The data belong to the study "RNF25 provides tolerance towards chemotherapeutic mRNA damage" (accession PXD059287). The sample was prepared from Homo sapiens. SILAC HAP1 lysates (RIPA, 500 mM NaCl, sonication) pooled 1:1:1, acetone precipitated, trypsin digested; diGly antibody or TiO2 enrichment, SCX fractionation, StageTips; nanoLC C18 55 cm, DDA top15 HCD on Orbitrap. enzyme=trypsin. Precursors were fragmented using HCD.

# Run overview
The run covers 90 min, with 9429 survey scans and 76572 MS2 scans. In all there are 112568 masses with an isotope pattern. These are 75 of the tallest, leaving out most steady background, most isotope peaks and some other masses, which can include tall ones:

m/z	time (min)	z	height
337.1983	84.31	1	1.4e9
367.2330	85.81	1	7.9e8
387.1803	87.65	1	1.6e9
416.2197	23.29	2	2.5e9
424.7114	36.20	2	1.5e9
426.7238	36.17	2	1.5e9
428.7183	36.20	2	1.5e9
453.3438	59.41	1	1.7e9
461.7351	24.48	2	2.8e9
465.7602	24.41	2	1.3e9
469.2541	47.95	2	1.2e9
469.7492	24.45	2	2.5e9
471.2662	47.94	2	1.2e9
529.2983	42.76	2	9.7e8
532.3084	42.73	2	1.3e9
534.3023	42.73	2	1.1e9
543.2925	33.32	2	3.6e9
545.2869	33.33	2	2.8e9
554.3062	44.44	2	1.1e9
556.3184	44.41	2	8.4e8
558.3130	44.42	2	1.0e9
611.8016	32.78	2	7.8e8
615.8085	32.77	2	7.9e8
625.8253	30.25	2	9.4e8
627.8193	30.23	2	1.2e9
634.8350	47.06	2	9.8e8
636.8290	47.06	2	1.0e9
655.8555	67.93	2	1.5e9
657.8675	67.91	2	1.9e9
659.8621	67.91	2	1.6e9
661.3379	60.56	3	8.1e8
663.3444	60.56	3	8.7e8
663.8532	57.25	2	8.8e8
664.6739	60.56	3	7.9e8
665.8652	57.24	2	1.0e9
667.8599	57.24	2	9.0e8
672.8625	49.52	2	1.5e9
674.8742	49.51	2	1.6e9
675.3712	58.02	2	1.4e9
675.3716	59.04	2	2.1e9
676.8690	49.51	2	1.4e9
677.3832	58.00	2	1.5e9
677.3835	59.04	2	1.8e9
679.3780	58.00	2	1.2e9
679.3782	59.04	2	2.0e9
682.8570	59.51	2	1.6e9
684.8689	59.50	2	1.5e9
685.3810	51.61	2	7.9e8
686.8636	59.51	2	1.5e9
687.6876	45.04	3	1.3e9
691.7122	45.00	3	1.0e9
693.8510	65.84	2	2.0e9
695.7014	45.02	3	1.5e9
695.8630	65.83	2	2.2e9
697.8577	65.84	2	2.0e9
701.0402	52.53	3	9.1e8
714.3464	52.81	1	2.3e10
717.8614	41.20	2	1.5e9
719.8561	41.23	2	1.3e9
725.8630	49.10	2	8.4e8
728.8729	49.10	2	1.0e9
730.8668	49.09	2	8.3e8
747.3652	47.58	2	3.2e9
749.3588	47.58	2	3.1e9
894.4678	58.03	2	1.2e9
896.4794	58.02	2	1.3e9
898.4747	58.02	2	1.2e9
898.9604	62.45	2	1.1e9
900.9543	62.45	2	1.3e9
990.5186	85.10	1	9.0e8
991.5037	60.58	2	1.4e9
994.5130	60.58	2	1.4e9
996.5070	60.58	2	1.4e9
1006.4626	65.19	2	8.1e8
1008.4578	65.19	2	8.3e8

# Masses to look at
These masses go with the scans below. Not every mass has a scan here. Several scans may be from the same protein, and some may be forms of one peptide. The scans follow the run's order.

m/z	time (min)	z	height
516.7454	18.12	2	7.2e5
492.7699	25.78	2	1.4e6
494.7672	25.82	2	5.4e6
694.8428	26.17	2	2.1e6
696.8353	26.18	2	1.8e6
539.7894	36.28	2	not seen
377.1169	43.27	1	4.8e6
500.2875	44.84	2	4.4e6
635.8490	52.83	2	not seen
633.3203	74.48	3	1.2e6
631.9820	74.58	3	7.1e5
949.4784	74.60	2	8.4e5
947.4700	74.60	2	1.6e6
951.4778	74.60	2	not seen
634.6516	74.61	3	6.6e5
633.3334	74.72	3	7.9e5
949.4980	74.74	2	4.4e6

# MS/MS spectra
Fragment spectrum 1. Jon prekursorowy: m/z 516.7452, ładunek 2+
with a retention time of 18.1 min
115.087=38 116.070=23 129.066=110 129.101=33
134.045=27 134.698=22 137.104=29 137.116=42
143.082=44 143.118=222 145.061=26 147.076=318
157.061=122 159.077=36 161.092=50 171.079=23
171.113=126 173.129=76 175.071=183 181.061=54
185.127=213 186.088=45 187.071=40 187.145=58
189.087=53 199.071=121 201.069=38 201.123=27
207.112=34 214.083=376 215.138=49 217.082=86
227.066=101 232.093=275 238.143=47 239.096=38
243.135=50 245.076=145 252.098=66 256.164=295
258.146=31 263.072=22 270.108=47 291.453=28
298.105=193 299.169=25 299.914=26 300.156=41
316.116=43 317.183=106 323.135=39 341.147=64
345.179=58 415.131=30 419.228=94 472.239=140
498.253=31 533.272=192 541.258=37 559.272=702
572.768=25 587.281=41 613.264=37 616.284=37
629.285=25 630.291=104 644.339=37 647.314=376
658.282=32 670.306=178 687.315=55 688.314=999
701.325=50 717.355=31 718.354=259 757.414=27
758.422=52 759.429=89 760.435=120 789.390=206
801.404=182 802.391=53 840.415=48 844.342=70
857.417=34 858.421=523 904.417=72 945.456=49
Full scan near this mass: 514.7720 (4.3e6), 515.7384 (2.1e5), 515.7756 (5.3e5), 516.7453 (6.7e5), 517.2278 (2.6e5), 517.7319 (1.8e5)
Assignment: SSGLESSEAR(+10.01)
Probability: 99%
Competing matches: none found
Marked peaks: GL-28 internal = 143.118 | SG internal = 145.061 | a2 = 147.076 | b2-18 = 157.061 | GL internal = 171.113 | b2 = 175.071 | y1 = 185.127 | ES-28 internal = 189.087 | ES-18 internal = 199.071 | b3-18 = 214.083 | LE-28 internal = 215.138 | ES internal = 217.082 | b3 = 232.093 | LE internal = 243.135 | y2 = 256.164 | SGL internal = 258.146 | GLE internal = 300.156 | a4 = 317.183 | b4 = 345.179 | y4 = 472.239 | y5-18 = 541.258 | y5 = 559.272 | y6-18 = 670.306 | y6 = 688.314 | y7 = 801.404 | y8-18 = 840.415 | y8 = 858.421 | y9 = 945.456

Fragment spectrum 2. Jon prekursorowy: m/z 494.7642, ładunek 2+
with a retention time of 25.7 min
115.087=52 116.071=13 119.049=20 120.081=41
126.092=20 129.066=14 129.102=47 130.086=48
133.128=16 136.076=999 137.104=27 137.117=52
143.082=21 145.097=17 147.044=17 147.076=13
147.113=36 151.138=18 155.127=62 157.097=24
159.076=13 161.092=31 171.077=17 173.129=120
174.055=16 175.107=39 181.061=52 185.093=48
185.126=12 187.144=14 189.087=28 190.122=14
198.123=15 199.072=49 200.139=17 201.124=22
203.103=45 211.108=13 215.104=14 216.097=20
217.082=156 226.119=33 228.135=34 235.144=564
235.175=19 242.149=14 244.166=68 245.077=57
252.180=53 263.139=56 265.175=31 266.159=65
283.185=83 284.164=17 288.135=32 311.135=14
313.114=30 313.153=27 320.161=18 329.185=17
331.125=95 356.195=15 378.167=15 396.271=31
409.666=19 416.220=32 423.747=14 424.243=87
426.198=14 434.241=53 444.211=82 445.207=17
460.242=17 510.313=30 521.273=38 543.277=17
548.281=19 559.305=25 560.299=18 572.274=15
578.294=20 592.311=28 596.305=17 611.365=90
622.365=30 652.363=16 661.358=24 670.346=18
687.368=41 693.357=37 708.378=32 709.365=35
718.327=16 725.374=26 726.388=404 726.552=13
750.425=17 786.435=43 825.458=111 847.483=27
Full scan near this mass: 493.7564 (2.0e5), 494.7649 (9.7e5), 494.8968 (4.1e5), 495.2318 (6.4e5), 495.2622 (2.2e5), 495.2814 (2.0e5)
Assignment: YVDTNLQK(+8.01)
Probability: 99%
Competing matches: none found
Marked peaks: imm Y = 136.076 | y1-18 = 137.117 | y1 = 155.127 | DT-28 internal = 189.087 | DT-18 internal = 199.072 | NL-28 internal = 200.139 | VD internal = 215.104 | TN internal = 216.097 | DT internal = 217.082 | NL internal = 228.135 | a2 = 235.144 | LQ internal = 242.149 | b2 = 263.139 | y2-18 = 265.175 | y2-17 = 266.159 | y2 = 283.185 | DTN-18 internal = 313.114 | TNL internal = 329.185 | DTN internal = 331.125 | NLQ internal = 356.195 | b3 = 378.167 | y3 = 396.271 | DTNL internal = 444.211 | y4 = 510.313 | y5 = 611.365 | y6-18 = 708.378 | y6-17 = 709.365 | y6 = 726.388 | y7 = 825.458

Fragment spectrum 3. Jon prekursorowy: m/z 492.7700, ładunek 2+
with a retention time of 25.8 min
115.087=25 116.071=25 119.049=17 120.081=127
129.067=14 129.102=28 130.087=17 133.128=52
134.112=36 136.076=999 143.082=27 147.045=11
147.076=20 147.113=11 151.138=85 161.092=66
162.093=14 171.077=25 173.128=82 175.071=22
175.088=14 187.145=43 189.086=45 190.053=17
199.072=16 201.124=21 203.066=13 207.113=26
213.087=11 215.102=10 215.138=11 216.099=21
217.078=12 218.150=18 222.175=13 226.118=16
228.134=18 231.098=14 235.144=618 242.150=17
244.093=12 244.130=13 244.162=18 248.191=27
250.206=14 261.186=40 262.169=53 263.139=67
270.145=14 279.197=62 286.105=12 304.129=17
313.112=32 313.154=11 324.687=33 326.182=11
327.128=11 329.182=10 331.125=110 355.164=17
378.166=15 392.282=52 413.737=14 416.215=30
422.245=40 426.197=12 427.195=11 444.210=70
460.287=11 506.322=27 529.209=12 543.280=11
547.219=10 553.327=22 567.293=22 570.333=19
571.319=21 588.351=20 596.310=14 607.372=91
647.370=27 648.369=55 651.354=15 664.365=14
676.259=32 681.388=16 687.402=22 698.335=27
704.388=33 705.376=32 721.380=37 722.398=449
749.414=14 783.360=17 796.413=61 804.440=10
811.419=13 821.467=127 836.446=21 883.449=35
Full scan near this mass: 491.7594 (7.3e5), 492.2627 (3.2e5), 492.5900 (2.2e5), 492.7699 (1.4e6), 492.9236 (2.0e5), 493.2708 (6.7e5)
Compared with scan 2, this peptide measures about 3.99 Da lighter. Recurring here: scan 2's b2 and b3. Shifted by that mass: that scan's y1 to 151.138, y2 to 279.197, y3 to 392.282, y4 to 506.322, y5 to 607.372.
Assignment: YVDTNLQK(+4.03)
Probability: 99%
Competing matches: none found
Marked peaks: y1-18 = 133.128 | y1-17 = 134.112 | imm Y = 136.076 | y1 = 151.138 | VD internal = 215.102 | TN internal = 216.099 | NL internal = 228.134 | a2 = 235.144 | LQ internal = 242.150 | y2-18 = 261.186 | y2-17 = 262.169 | b2 = 263.139 | y2 = 279.197 | DTN-18 internal = 313.112 | TNL internal = 329.182 | DTN internal = 331.125 | b3 = 378.166 | y3 = 392.282 | DTNL internal = 444.210 | y4 = 506.322 | y5 = 607.372 | y6-18 = 704.388 | y6-17 = 705.376 | y6 = 722.398 | y7-17 = 804.440 | y7 = 821.467

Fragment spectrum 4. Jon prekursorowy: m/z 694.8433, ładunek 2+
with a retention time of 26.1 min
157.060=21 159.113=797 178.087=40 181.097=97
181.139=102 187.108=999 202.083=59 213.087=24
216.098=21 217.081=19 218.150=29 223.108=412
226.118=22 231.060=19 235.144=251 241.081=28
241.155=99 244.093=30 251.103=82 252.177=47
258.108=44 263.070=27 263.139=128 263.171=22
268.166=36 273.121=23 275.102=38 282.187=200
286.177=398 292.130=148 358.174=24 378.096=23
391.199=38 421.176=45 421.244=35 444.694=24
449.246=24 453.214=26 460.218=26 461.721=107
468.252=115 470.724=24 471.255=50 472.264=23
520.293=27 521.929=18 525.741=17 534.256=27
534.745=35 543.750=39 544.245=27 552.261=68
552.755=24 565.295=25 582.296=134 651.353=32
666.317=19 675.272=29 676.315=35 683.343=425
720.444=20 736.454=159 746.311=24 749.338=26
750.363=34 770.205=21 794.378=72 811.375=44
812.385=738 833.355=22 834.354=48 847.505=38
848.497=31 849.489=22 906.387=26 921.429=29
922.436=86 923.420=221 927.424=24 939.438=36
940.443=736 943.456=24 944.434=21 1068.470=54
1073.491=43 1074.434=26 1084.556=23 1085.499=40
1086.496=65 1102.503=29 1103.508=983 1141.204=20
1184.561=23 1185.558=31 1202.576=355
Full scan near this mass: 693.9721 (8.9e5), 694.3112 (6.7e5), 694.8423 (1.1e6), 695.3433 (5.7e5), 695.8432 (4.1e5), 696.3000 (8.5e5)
Assignment: SVVYQETNGETR(+6.02)
Probability: 99%
Competing matches: none found
Marked peaks: a2 = 159.113 | y1 = 181.139 | b2 = 187.108 | TN internal = 216.098 | VY-28 internal = 235.144 | QE internal = 258.108 | VY internal = 263.139 | b3-18 = 268.166 | TNG internal = 273.121 | y2 = 282.187 | b3 = 286.177 | YQ internal = 292.130 | VYQ internal = 391.199 | YQE internal = 421.176 | a4 = 421.244 | b4 = 449.246 | y8-18^2 = 461.721 | y4 = 468.252 | y8^2 = 470.724 | y9-17^2 = 543.750 | y9^2 = 552.261 | y5 = 582.296 | y6-17 = 666.317 | y6 = 683.343 | y7-18 = 794.378 | y7 = 812.385 | b8 = 921.429 | y8-18 = 922.436 | y8-17 = 923.420 | y8 = 940.443 | y9-18 = 1085.499 | y9 = 1103.508 | y10-18 = 1184.561 | y10-17 = 1185.558 | y10 = 1202.576

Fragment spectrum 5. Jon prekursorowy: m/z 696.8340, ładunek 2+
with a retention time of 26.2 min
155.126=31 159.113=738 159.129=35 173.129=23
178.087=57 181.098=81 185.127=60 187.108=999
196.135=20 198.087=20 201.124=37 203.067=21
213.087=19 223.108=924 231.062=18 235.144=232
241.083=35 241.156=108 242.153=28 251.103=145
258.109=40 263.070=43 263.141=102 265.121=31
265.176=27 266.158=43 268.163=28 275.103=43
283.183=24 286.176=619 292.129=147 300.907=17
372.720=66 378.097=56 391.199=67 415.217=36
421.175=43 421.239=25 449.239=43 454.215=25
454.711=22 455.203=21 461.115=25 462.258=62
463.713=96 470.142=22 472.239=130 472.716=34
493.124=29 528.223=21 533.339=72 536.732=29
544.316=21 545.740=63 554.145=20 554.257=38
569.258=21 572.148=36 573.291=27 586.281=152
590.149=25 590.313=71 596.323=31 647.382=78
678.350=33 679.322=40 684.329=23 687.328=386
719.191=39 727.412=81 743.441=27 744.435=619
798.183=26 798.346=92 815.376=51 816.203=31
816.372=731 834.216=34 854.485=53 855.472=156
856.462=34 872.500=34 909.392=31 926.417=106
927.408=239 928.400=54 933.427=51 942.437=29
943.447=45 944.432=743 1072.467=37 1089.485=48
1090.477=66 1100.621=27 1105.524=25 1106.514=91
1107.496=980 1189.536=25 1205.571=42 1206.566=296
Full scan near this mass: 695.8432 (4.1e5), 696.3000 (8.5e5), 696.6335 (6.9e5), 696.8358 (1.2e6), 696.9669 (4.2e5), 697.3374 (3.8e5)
Relative to scan 4, the neutral mass is about 3.98 Da heavier. Recurring here: scan 4's b2, b3 and b4. Moved by the same mass: scan 4's y4 to 472.239, y5 to 586.281, y6 to 687.328, y7 to 816.372, y8 to 944.432.
Assignment: SVVYQETNGETR(+10.01)
Probability: 99%
Competing matches: none found
Marked peaks: a2 = 159.113 | y1 = 185.127 | b2 = 187.108 | VY-28 internal = 235.144 | QE internal = 258.109 | VY internal = 263.141 | b3-18 = 268.163 | b3 = 286.176 | YQ internal = 292.129 | VYQ internal = 391.199 | y3 = 415.217 | YQE internal = 421.175 | b4 = 449.239 | y8-18^2 = 463.713 | y4 = 472.239 | y8^2 = 472.716 | y9-17^2 = 545.740 | y5-17 = 569.258 | y5 = 586.281 | y6 = 687.328 | y7 = 816.372 | y8-18 = 926.417 | y8-17 = 927.408 | y8 = 944.432 | b10-18 = 1089.485 | b10-17 = 1090.477 | b10 = 1107.496 | y10-17 = 1189.536 | y10 = 1206.566

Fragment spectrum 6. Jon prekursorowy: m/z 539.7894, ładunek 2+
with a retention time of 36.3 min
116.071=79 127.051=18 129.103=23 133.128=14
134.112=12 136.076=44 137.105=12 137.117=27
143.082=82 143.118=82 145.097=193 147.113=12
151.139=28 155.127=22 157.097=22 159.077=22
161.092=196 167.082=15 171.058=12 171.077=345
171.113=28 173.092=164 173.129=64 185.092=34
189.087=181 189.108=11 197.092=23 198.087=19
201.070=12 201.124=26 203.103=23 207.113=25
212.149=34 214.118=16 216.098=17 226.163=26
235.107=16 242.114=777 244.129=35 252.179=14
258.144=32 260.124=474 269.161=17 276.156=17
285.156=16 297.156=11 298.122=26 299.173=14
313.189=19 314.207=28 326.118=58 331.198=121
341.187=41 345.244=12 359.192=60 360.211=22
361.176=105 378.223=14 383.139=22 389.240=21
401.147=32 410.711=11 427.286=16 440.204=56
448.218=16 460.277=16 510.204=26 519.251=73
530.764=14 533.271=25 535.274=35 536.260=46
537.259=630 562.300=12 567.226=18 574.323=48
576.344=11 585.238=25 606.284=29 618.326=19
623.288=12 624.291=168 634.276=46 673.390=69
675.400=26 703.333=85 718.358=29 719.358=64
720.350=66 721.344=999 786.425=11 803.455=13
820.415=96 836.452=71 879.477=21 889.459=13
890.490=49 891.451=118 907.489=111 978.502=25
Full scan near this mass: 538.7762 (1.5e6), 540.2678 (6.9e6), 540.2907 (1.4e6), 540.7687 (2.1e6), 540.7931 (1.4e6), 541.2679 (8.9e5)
Assignment: STSQTFIYK(+4.03)
Probability: 75%
Competing matches: none found
Marked peaks: y1-18 = 133.128 | y1-17 = 134.112 | imm Y = 136.076 | y1 = 151.139 | a2 = 161.092 | b2-18 = 171.077 | b2 = 189.087 | y2 = 314.207 | y3 = 427.286 | b6-18 = 634.276 | y5 = 675.400 | y6-17 = 786.425 | y6 = 803.455 | y7 = 890.490

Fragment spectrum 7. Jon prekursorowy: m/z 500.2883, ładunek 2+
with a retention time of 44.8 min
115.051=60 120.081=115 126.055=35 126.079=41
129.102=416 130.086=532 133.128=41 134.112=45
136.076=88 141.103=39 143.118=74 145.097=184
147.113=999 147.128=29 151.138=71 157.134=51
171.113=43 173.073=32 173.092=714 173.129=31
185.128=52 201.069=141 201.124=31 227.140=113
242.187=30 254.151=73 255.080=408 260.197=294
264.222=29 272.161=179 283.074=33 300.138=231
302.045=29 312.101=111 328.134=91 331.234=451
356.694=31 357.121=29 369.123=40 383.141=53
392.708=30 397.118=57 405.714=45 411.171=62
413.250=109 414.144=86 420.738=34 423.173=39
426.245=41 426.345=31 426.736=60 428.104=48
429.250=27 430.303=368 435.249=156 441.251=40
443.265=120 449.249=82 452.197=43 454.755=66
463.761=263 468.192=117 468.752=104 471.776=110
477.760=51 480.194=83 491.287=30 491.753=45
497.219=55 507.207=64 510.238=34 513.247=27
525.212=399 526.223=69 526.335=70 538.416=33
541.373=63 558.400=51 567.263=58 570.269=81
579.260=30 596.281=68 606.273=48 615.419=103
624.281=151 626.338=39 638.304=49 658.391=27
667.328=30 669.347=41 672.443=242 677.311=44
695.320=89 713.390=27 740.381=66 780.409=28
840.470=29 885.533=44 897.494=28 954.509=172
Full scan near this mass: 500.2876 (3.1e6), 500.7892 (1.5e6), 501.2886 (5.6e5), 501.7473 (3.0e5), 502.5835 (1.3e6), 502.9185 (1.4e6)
Assignment: C[+125.0477]VK[+114.0429]VAIK
Probability: 90%
Competing matches: none found
Marked peaks: y1-18 = 129.102 | y1-17 = 130.086 | y1 = 147.113 | a1 = 201.069 | y2-18 = 242.187 | y2 = 260.197 | a2 = 300.138 | b2 = 328.134 | y3 = 331.234 | K[+114.0429]VA internal = 413.250 | y4 = 430.303 | prec-18^2 = 491.287 | K[+114.0429]VAI internal = 526.335 | b3 = 570.269 | b4 = 669.347 | y5 = 672.443 | b5 = 740.381

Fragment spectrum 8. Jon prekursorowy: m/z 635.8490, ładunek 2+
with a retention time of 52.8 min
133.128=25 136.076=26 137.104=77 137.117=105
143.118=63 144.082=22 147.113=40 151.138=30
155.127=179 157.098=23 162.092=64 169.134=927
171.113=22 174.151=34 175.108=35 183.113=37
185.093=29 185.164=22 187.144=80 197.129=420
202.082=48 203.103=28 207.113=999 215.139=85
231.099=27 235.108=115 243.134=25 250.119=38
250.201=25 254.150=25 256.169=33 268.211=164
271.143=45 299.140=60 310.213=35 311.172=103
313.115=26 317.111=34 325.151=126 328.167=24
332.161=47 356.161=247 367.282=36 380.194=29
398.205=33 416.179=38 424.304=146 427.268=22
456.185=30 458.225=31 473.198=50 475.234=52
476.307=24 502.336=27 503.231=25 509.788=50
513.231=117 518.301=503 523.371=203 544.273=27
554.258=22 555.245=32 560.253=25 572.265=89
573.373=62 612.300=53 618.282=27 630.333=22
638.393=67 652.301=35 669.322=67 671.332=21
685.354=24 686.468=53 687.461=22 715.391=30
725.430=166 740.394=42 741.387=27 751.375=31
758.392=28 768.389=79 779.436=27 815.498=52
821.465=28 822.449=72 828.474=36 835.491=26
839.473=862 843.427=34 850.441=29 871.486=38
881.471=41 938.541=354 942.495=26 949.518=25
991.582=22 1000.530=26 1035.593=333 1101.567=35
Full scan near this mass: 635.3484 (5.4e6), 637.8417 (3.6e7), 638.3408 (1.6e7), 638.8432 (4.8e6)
Assignment: (-17.03)-QVNMELAK(+114.04)IK
Probability: 50%
Competing matches: (-17.03)-QVNMELAKIK(+114.04) (prob. 40%)
Marked peaks, assuming the first: y1 = 147.113 | a2 = 183.113 | b3 = 325.151 | b4 = 456.185 | y3 = 502.336 | y4 = 573.373 | y5 = 686.468 | y6 = 815.498

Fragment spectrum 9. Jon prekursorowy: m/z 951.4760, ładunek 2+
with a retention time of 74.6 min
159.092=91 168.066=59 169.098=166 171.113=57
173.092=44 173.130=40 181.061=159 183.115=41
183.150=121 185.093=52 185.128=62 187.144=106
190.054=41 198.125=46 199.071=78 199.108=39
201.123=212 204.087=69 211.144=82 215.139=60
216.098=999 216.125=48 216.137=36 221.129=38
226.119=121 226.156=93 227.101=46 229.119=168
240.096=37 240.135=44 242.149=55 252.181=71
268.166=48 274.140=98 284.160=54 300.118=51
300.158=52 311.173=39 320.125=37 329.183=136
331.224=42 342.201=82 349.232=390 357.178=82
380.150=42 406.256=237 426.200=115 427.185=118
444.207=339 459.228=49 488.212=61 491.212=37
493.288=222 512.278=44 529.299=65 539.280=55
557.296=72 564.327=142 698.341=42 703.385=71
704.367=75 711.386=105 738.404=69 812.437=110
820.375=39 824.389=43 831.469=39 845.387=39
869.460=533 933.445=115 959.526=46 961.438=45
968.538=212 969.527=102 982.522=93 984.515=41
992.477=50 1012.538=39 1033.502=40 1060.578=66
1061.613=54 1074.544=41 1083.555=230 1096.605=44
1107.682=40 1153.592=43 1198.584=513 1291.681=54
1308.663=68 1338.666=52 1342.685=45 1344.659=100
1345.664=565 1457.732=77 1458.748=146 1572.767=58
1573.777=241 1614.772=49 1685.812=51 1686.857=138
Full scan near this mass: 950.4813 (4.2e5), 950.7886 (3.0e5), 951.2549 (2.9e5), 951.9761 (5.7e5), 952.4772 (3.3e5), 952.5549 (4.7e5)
Assignment: SQLDLFDDVGTFASGPPK(+8.01)
Probability: 99%
Competing matches: none found
Marked peaks: b2-17 = 199.071 | LD-28 internal = 201.123 | b2 = 216.098 | LD internal = 229.119 | QL internal = 242.149 | y2 = 252.181 | b3-18 = 311.173 | b3 = 329.183 | y3-18 = 331.224 | LDL internal = 342.201 | y3 = 349.232 | QLD internal = 357.178 | y4 = 406.256 | b4-18 = 426.200 | b4-17 = 427.185 | b4 = 444.207 | DLFD internal = 491.212 | y5 = 493.288 | a5 = 529.299 | b5-18 = 539.280 | b5 = 557.296 | y6 = 564.327 | b6 = 704.367 | y7 = 711.386 | y8 = 812.437 | y9 = 869.460 | y10 = 968.538 | b9 = 1033.502 | y11 = 1083.555 | y12 = 1198.584 | y13 = 1345.664 | y14 = 1458.748 | y15 = 1573.777 | y16 = 1686.857

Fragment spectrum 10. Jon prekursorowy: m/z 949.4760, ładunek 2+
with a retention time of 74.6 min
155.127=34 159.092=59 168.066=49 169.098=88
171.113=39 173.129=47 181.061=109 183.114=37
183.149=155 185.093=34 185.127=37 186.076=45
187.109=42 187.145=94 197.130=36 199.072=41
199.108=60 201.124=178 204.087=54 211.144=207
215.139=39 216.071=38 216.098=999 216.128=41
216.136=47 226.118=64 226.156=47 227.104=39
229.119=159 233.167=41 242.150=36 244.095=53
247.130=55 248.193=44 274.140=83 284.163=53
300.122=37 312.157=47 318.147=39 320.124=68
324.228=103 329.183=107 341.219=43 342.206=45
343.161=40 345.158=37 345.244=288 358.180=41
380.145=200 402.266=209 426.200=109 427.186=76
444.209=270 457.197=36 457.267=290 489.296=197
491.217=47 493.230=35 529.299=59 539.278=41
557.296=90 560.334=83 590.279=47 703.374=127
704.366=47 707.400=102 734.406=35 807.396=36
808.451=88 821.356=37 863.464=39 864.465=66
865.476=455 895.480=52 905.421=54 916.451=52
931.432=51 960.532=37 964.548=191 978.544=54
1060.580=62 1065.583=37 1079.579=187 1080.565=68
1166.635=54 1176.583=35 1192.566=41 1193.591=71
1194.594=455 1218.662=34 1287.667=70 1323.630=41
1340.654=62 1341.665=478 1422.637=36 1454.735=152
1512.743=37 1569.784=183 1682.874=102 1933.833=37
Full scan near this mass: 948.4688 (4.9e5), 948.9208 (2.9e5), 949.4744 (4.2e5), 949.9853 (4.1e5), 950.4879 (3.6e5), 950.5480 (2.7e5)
Relative to scan 9, the neutral mass is about 4.00 Da lighter. Shared peaks include scan 9's b2, b3, b4, b5 and b6. Shifted by that mass: that scan's y4 to 402.266, y5 to 489.296, y6 to 560.334, y7 to 707.400, y8 to 808.451.
Assignment: SQLDLFDDVGTFASGPPK(+4.03)
Probability: 99%
Competing matches: none found
Marked peaks: b2-17 = 199.072 | LD-28 internal = 201.124 | b2 = 216.098 | LD internal = 229.119 | QL internal = 242.150 | y2 = 248.193 | b3-17 = 312.157 | b3 = 329.183 | LDL internal = 342.206 | y3 = 345.244 | y4 = 402.266 | b4-18 = 426.200 | b4-17 = 427.186 | b4 = 444.209 | y5 = 489.296 | DLFD internal = 491.217 | a5 = 529.299 | b5-18 = 539.278 | b5 = 557.296 | y6 = 560.334 | b6 = 704.366 | y7 = 707.400 | y8 = 808.451 | y9 = 865.476 | y10 = 964.548 | y11 = 1079.579 | y12-18 = 1176.583 | y12 = 1194.594 | y13-18 = 1323.630 | y13 = 1341.665 | y14 = 1454.735 | y15 = 1569.784 | y16 = 1682.874

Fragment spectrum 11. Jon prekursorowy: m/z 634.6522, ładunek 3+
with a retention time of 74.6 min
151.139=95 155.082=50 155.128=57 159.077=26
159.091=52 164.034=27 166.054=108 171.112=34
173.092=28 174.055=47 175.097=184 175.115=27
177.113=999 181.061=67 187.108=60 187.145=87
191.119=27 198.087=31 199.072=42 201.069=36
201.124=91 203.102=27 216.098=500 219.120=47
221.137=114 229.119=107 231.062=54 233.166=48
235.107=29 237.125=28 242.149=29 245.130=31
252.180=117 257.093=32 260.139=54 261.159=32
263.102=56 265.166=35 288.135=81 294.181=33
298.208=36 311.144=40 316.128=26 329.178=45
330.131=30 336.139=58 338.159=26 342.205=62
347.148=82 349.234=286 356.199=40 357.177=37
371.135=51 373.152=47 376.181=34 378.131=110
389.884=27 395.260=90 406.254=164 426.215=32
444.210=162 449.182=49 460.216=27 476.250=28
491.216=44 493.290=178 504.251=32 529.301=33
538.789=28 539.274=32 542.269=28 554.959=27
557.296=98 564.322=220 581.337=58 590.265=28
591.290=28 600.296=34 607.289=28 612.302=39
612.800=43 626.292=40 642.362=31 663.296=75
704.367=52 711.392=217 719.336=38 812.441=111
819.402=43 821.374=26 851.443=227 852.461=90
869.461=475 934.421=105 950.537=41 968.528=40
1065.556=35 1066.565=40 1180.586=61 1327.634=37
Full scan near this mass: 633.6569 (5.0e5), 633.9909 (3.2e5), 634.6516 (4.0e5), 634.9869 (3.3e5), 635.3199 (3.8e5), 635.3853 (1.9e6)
The same neutral mass as scan 9, at another charge and at about the same time. The peaks in common include that scan's y3, y4, y5, y6, y7, y8, y9 and y10.
Assignment: SQLDLFDDVGTFASGPPK(+8.01)
Probability: 99%
Competing matches: none found
Marked peaks: GP internal = 155.082 | y1 = 155.128 | GT internal = 159.077 | b2-18 = 198.087 | b2-17 = 199.072 | LD-28 internal = 201.124 | b2 = 216.098 | LD internal = 229.119 | DD internal = 231.062 | LF-28 internal = 233.166 | FD-28 internal = 235.107 | QL internal = 242.149 | y2 = 252.180 | LF internal = 261.159 | FD internal = 263.102 | b3 = 329.178 | DDV internal = 330.131 | LDL internal = 342.205 | y3 = 349.234 | y7^2 = 356.199 | QLD internal = 357.177 | FDD internal = 378.131 | y4 = 406.254 | b4 = 444.210 | DLFD internal = 491.216 | y5 = 493.290 | a5 = 529.301 | b5 = 557.296 | y6 = 564.322 | y12-17^2 = 591.290 | b6 = 704.367 | y7 = 711.392 | y8 = 812.441 | y9-18 = 851.443 | y9 = 869.461 | b8 = 934.421 | y10 = 968.528 | y11-18 = 1065.556 | y11-18+i = 1066.565 | y12-18 = 1180.586 | y13-18 = 1327.634

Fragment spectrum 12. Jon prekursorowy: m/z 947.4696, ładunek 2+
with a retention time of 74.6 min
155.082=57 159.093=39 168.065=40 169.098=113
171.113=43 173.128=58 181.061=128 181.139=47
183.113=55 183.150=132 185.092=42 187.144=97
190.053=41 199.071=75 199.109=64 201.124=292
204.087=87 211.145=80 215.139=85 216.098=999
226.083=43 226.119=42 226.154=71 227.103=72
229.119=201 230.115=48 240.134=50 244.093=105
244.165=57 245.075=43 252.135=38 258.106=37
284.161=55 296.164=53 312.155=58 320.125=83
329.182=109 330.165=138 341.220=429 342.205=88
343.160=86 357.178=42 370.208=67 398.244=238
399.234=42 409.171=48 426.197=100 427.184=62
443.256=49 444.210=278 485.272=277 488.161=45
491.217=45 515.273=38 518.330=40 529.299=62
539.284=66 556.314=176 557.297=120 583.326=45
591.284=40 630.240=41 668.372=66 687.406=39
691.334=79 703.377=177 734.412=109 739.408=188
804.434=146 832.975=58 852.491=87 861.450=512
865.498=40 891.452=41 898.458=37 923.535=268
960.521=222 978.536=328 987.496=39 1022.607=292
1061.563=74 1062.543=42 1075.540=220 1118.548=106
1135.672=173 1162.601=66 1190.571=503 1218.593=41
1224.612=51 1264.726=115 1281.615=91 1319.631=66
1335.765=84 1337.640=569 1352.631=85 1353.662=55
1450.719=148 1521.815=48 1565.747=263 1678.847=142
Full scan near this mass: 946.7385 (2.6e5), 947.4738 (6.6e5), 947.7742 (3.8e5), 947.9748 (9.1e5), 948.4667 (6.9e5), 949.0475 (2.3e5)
Against scan 10, this peptide measures about 4.01 Da lighter. The peaks in common include scan 10's b2, b3, b4 and b5. Moved by the same mass: that scan's y4 to 398.244, y5 to 485.272, y6 to 556.314, y7 to 703.377, y8 to 804.434.
Assignment: SQLDLFDDVGTFASGPPK
Probability: 99%
Competing matches: none found
Marked peaks: GP internal = 155.082 | b2-17 = 199.071 | LD-28 internal = 201.124 | b2 = 216.098 | y2-18 = 226.154 | LD internal = 229.119 | y2 = 244.165 | GPP internal = 252.135 | b3-17 = 312.155 | b3 = 329.182 | y3 = 341.220 | LDL internal = 342.205 | QLD internal = 357.178 | y4 = 398.244 | b4-18 = 426.197 | b4-17 = 427.184 | b4 = 444.210 | y5 = 485.272 | DLFD internal = 491.217 | a5 = 529.299 | b5-18 = 539.284 | y6 = 556.314 | b5 = 557.297 | y7 = 703.377 | y8 = 804.434 | y9 = 861.450 | y10 = 960.521 | y11 = 1075.540 | y12 = 1190.571 | y13-18 = 1319.631 | y13 = 1337.640 | y14 = 1450.719 | y15 = 1565.747 | y16 = 1678.847

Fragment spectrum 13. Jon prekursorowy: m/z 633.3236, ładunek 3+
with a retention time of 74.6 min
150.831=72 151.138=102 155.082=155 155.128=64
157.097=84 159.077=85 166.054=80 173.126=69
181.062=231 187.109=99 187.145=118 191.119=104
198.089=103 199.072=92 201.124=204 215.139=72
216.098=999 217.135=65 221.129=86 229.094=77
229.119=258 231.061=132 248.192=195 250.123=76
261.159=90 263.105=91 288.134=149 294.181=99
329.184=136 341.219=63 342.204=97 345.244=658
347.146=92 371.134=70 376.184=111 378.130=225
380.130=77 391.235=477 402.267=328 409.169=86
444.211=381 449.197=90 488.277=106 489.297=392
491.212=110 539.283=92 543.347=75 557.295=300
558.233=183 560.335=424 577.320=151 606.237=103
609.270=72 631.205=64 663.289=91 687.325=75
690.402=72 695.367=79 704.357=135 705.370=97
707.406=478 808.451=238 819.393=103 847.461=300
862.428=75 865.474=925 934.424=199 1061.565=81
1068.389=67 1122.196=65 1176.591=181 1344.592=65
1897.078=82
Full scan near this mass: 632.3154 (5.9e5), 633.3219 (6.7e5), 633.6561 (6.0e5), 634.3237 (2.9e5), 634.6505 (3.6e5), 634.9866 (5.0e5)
Same neutral mass as scan 10, in a different charge state and at about the same time. Recurring here: scan 10's y2, y3, y4, y5, y6, y7, y8 and y9.
Assignment: SQLDLFDDVGTFASGPPK(+4.03)
Probability: 99%
Competing matches: none found
Marked peaks: y1 = 151.138 | GP internal = 155.082 | VG internal = 157.097 | GT internal = 159.077 | y3^2 = 173.126 | b2-18 = 198.089 | b2-17 = 199.072 | LD-28 internal = 201.124 | b2 = 216.098 | LD internal = 229.119 | DD internal = 231.061 | y2 = 248.192 | LF internal = 261.159 | FD internal = 263.105 | b3 = 329.184 | LDL internal = 342.204 | y3 = 345.244 | FDD internal = 378.130 | y4 = 402.267 | b4 = 444.211 | y5 = 489.297 | DLFD internal = 491.212 | b5-18 = 539.283 | b5 = 557.295 | y6 = 560.335 | b6 = 704.357 | y7 = 707.406 | y8 = 808.451 | b7 = 819.393 | y9-18 = 847.461 | y9 = 865.474 | b8 = 934.424 | y11-18 = 1061.565 | y12-18 = 1176.591

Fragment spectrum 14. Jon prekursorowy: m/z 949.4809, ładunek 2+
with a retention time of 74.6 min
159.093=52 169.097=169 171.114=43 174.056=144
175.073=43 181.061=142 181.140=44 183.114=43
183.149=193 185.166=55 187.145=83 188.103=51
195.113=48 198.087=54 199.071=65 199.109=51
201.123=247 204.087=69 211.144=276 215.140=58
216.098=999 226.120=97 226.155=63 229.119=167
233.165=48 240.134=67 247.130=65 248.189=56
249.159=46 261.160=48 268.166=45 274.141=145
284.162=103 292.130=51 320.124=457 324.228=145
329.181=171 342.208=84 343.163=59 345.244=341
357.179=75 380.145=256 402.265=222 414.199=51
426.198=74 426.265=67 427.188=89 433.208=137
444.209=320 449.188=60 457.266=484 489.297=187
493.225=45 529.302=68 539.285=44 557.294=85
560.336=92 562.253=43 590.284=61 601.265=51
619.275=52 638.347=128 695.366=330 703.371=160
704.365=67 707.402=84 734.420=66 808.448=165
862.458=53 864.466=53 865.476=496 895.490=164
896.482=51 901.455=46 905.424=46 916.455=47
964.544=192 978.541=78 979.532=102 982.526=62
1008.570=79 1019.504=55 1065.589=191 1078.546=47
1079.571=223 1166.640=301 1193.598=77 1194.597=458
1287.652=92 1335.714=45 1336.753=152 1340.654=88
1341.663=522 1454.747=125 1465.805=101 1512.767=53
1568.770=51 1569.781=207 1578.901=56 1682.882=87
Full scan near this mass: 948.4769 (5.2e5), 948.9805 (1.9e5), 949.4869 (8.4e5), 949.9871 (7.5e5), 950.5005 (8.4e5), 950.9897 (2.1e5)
The same neutral mass as scan 13, at another charge and at about the same time. Shared peaks include scan 13's y2, y3, y4, y5, y6, y7, y8 and y9.
Assignment: SQLDLFDDVGTFASGPPK(+4.03)
Probability: 99%
Competing matches: none found
Marked peaks: a2 = 188.103 | PP internal = 195.113 | b2-18 = 198.087 | b2-17 = 199.071 | LD-28 internal = 201.123 | b2 = 216.098 | LD internal = 229.119 | LF-28 internal = 233.165 | y2 = 248.189 | LF internal = 261.160 | b3 = 329.181 | y3 = 345.244 | QLD internal = 357.179 | y4 = 402.265 | b4-18 = 426.198 | b4-17 = 427.188 | b4 = 444.209 | y5 = 489.297 | a5 = 529.302 | b5-18 = 539.285 | b5 = 557.294 | y6 = 560.336 | b6 = 704.365 | y7 = 707.402 | y8 = 808.448 | y9 = 865.476 | y10 = 964.544 | y11 = 1079.571 | y12 = 1194.597 | y13 = 1341.663 | y14 = 1454.747 | y15 = 1569.781

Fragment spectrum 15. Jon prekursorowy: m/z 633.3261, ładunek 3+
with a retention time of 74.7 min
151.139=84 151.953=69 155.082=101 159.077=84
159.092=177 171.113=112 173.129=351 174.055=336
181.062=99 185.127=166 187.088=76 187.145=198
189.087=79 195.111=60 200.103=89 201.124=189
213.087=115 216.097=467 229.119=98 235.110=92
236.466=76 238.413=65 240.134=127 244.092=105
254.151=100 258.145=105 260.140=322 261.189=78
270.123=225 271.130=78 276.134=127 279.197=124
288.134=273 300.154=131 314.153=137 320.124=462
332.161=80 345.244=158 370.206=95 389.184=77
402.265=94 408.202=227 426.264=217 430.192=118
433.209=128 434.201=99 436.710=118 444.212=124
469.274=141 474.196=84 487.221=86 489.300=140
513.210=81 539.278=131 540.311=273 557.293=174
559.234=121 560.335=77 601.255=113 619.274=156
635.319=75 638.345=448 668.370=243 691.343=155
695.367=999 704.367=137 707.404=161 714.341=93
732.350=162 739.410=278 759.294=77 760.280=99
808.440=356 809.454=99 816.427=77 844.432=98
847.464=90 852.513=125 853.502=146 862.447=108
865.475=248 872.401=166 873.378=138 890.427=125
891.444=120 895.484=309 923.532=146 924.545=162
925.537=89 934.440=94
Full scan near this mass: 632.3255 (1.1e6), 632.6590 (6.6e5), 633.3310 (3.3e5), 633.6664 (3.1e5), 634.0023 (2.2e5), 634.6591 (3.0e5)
Same precursor as scan 13 and at about the same time. The peaks in common include that scan's y3, y3^2, y4, y5, y6, y7, y8 and y9.
Assignment: SQLDLFDDVGTFASGPPK(+4.03)
Probability: 90%
Competing matches: none found
Marked peaks: y1 = 151.139 | y3^2 = 173.129 | b2 = 216.097 | y3 = 345.244 | y4 = 402.265 | b4 = 444.212 | y5 = 489.300 | b5-18 = 539.278 | b5 = 557.293 | y6 = 560.335 | b6 = 704.367 | y7 = 707.404 | y8 = 808.440 | y9-18 = 847.464 | y9 = 865.475

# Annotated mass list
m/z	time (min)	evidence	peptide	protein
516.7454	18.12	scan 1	SSGLESSEAR(+10.01)	ARFGAP2
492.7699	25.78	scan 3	YVDTNLQK(+4.03)	MORF4L1
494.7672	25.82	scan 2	YVDTNLQK(+8.01)	MORF4L1
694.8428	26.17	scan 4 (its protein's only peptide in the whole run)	SVVYQETNGETR(+6.02)	PRPSAP1 (rests on one peptide)
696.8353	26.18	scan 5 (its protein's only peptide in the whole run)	SVVYQETNGETR(+10.01)	PRPSAP1 (rests on one peptide)
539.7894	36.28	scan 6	STSQTFIYK(+4.03) (uncertain)	KDM1A, if the peptide is right
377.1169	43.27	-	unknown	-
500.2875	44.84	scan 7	C[+125.0477]VK[+114.0429]VAIK	MORF4L1
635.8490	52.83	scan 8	(-17.03)-QVNMELAK(+114.04)IK (site uncertain)	KDM1A
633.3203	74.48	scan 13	SQLDLFDDVGTFASGPPK(+4.03)	ARFGAP2
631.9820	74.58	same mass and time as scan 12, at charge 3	SQLDLFDDVGTFASGPPK	ARFGAP2
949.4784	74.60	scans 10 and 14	SQLDLFDDVGTFASGPPK(+4.03)	ARFGAP2
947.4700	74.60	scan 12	SQLDLFDDVGTFASGPPK	ARFGAP2
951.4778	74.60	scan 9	SQLDLFDDVGTFASGPPK(+8.01)	ARFGAP2
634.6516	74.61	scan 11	SQLDLFDDVGTFASGPPK(+8.01)	ARFGAP2
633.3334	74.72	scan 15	SQLDLFDDVGTFASGPPK(+4.03)	ARFGAP2
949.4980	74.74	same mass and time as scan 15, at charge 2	SQLDLFDDVGTFASGPPK(+4.03)	ARFGAP2

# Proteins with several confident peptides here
- Scans 1, 9, 10, 11, 12, 13, 14 and 15: 2 peptides of ADP-ribosylation factor GTPase-activating protein 2 (ARFGAP2, Q8N6H7). These scans cover residues 340-357 and 413-422 of its 521 residues.
- Scans 2, 3 and 7: 2 peptides of Mortality factor 4-like protein 1 (MORF4L1, Q9UBU8). These scans cover residues 30-36 and 104-111 of its 362 residues.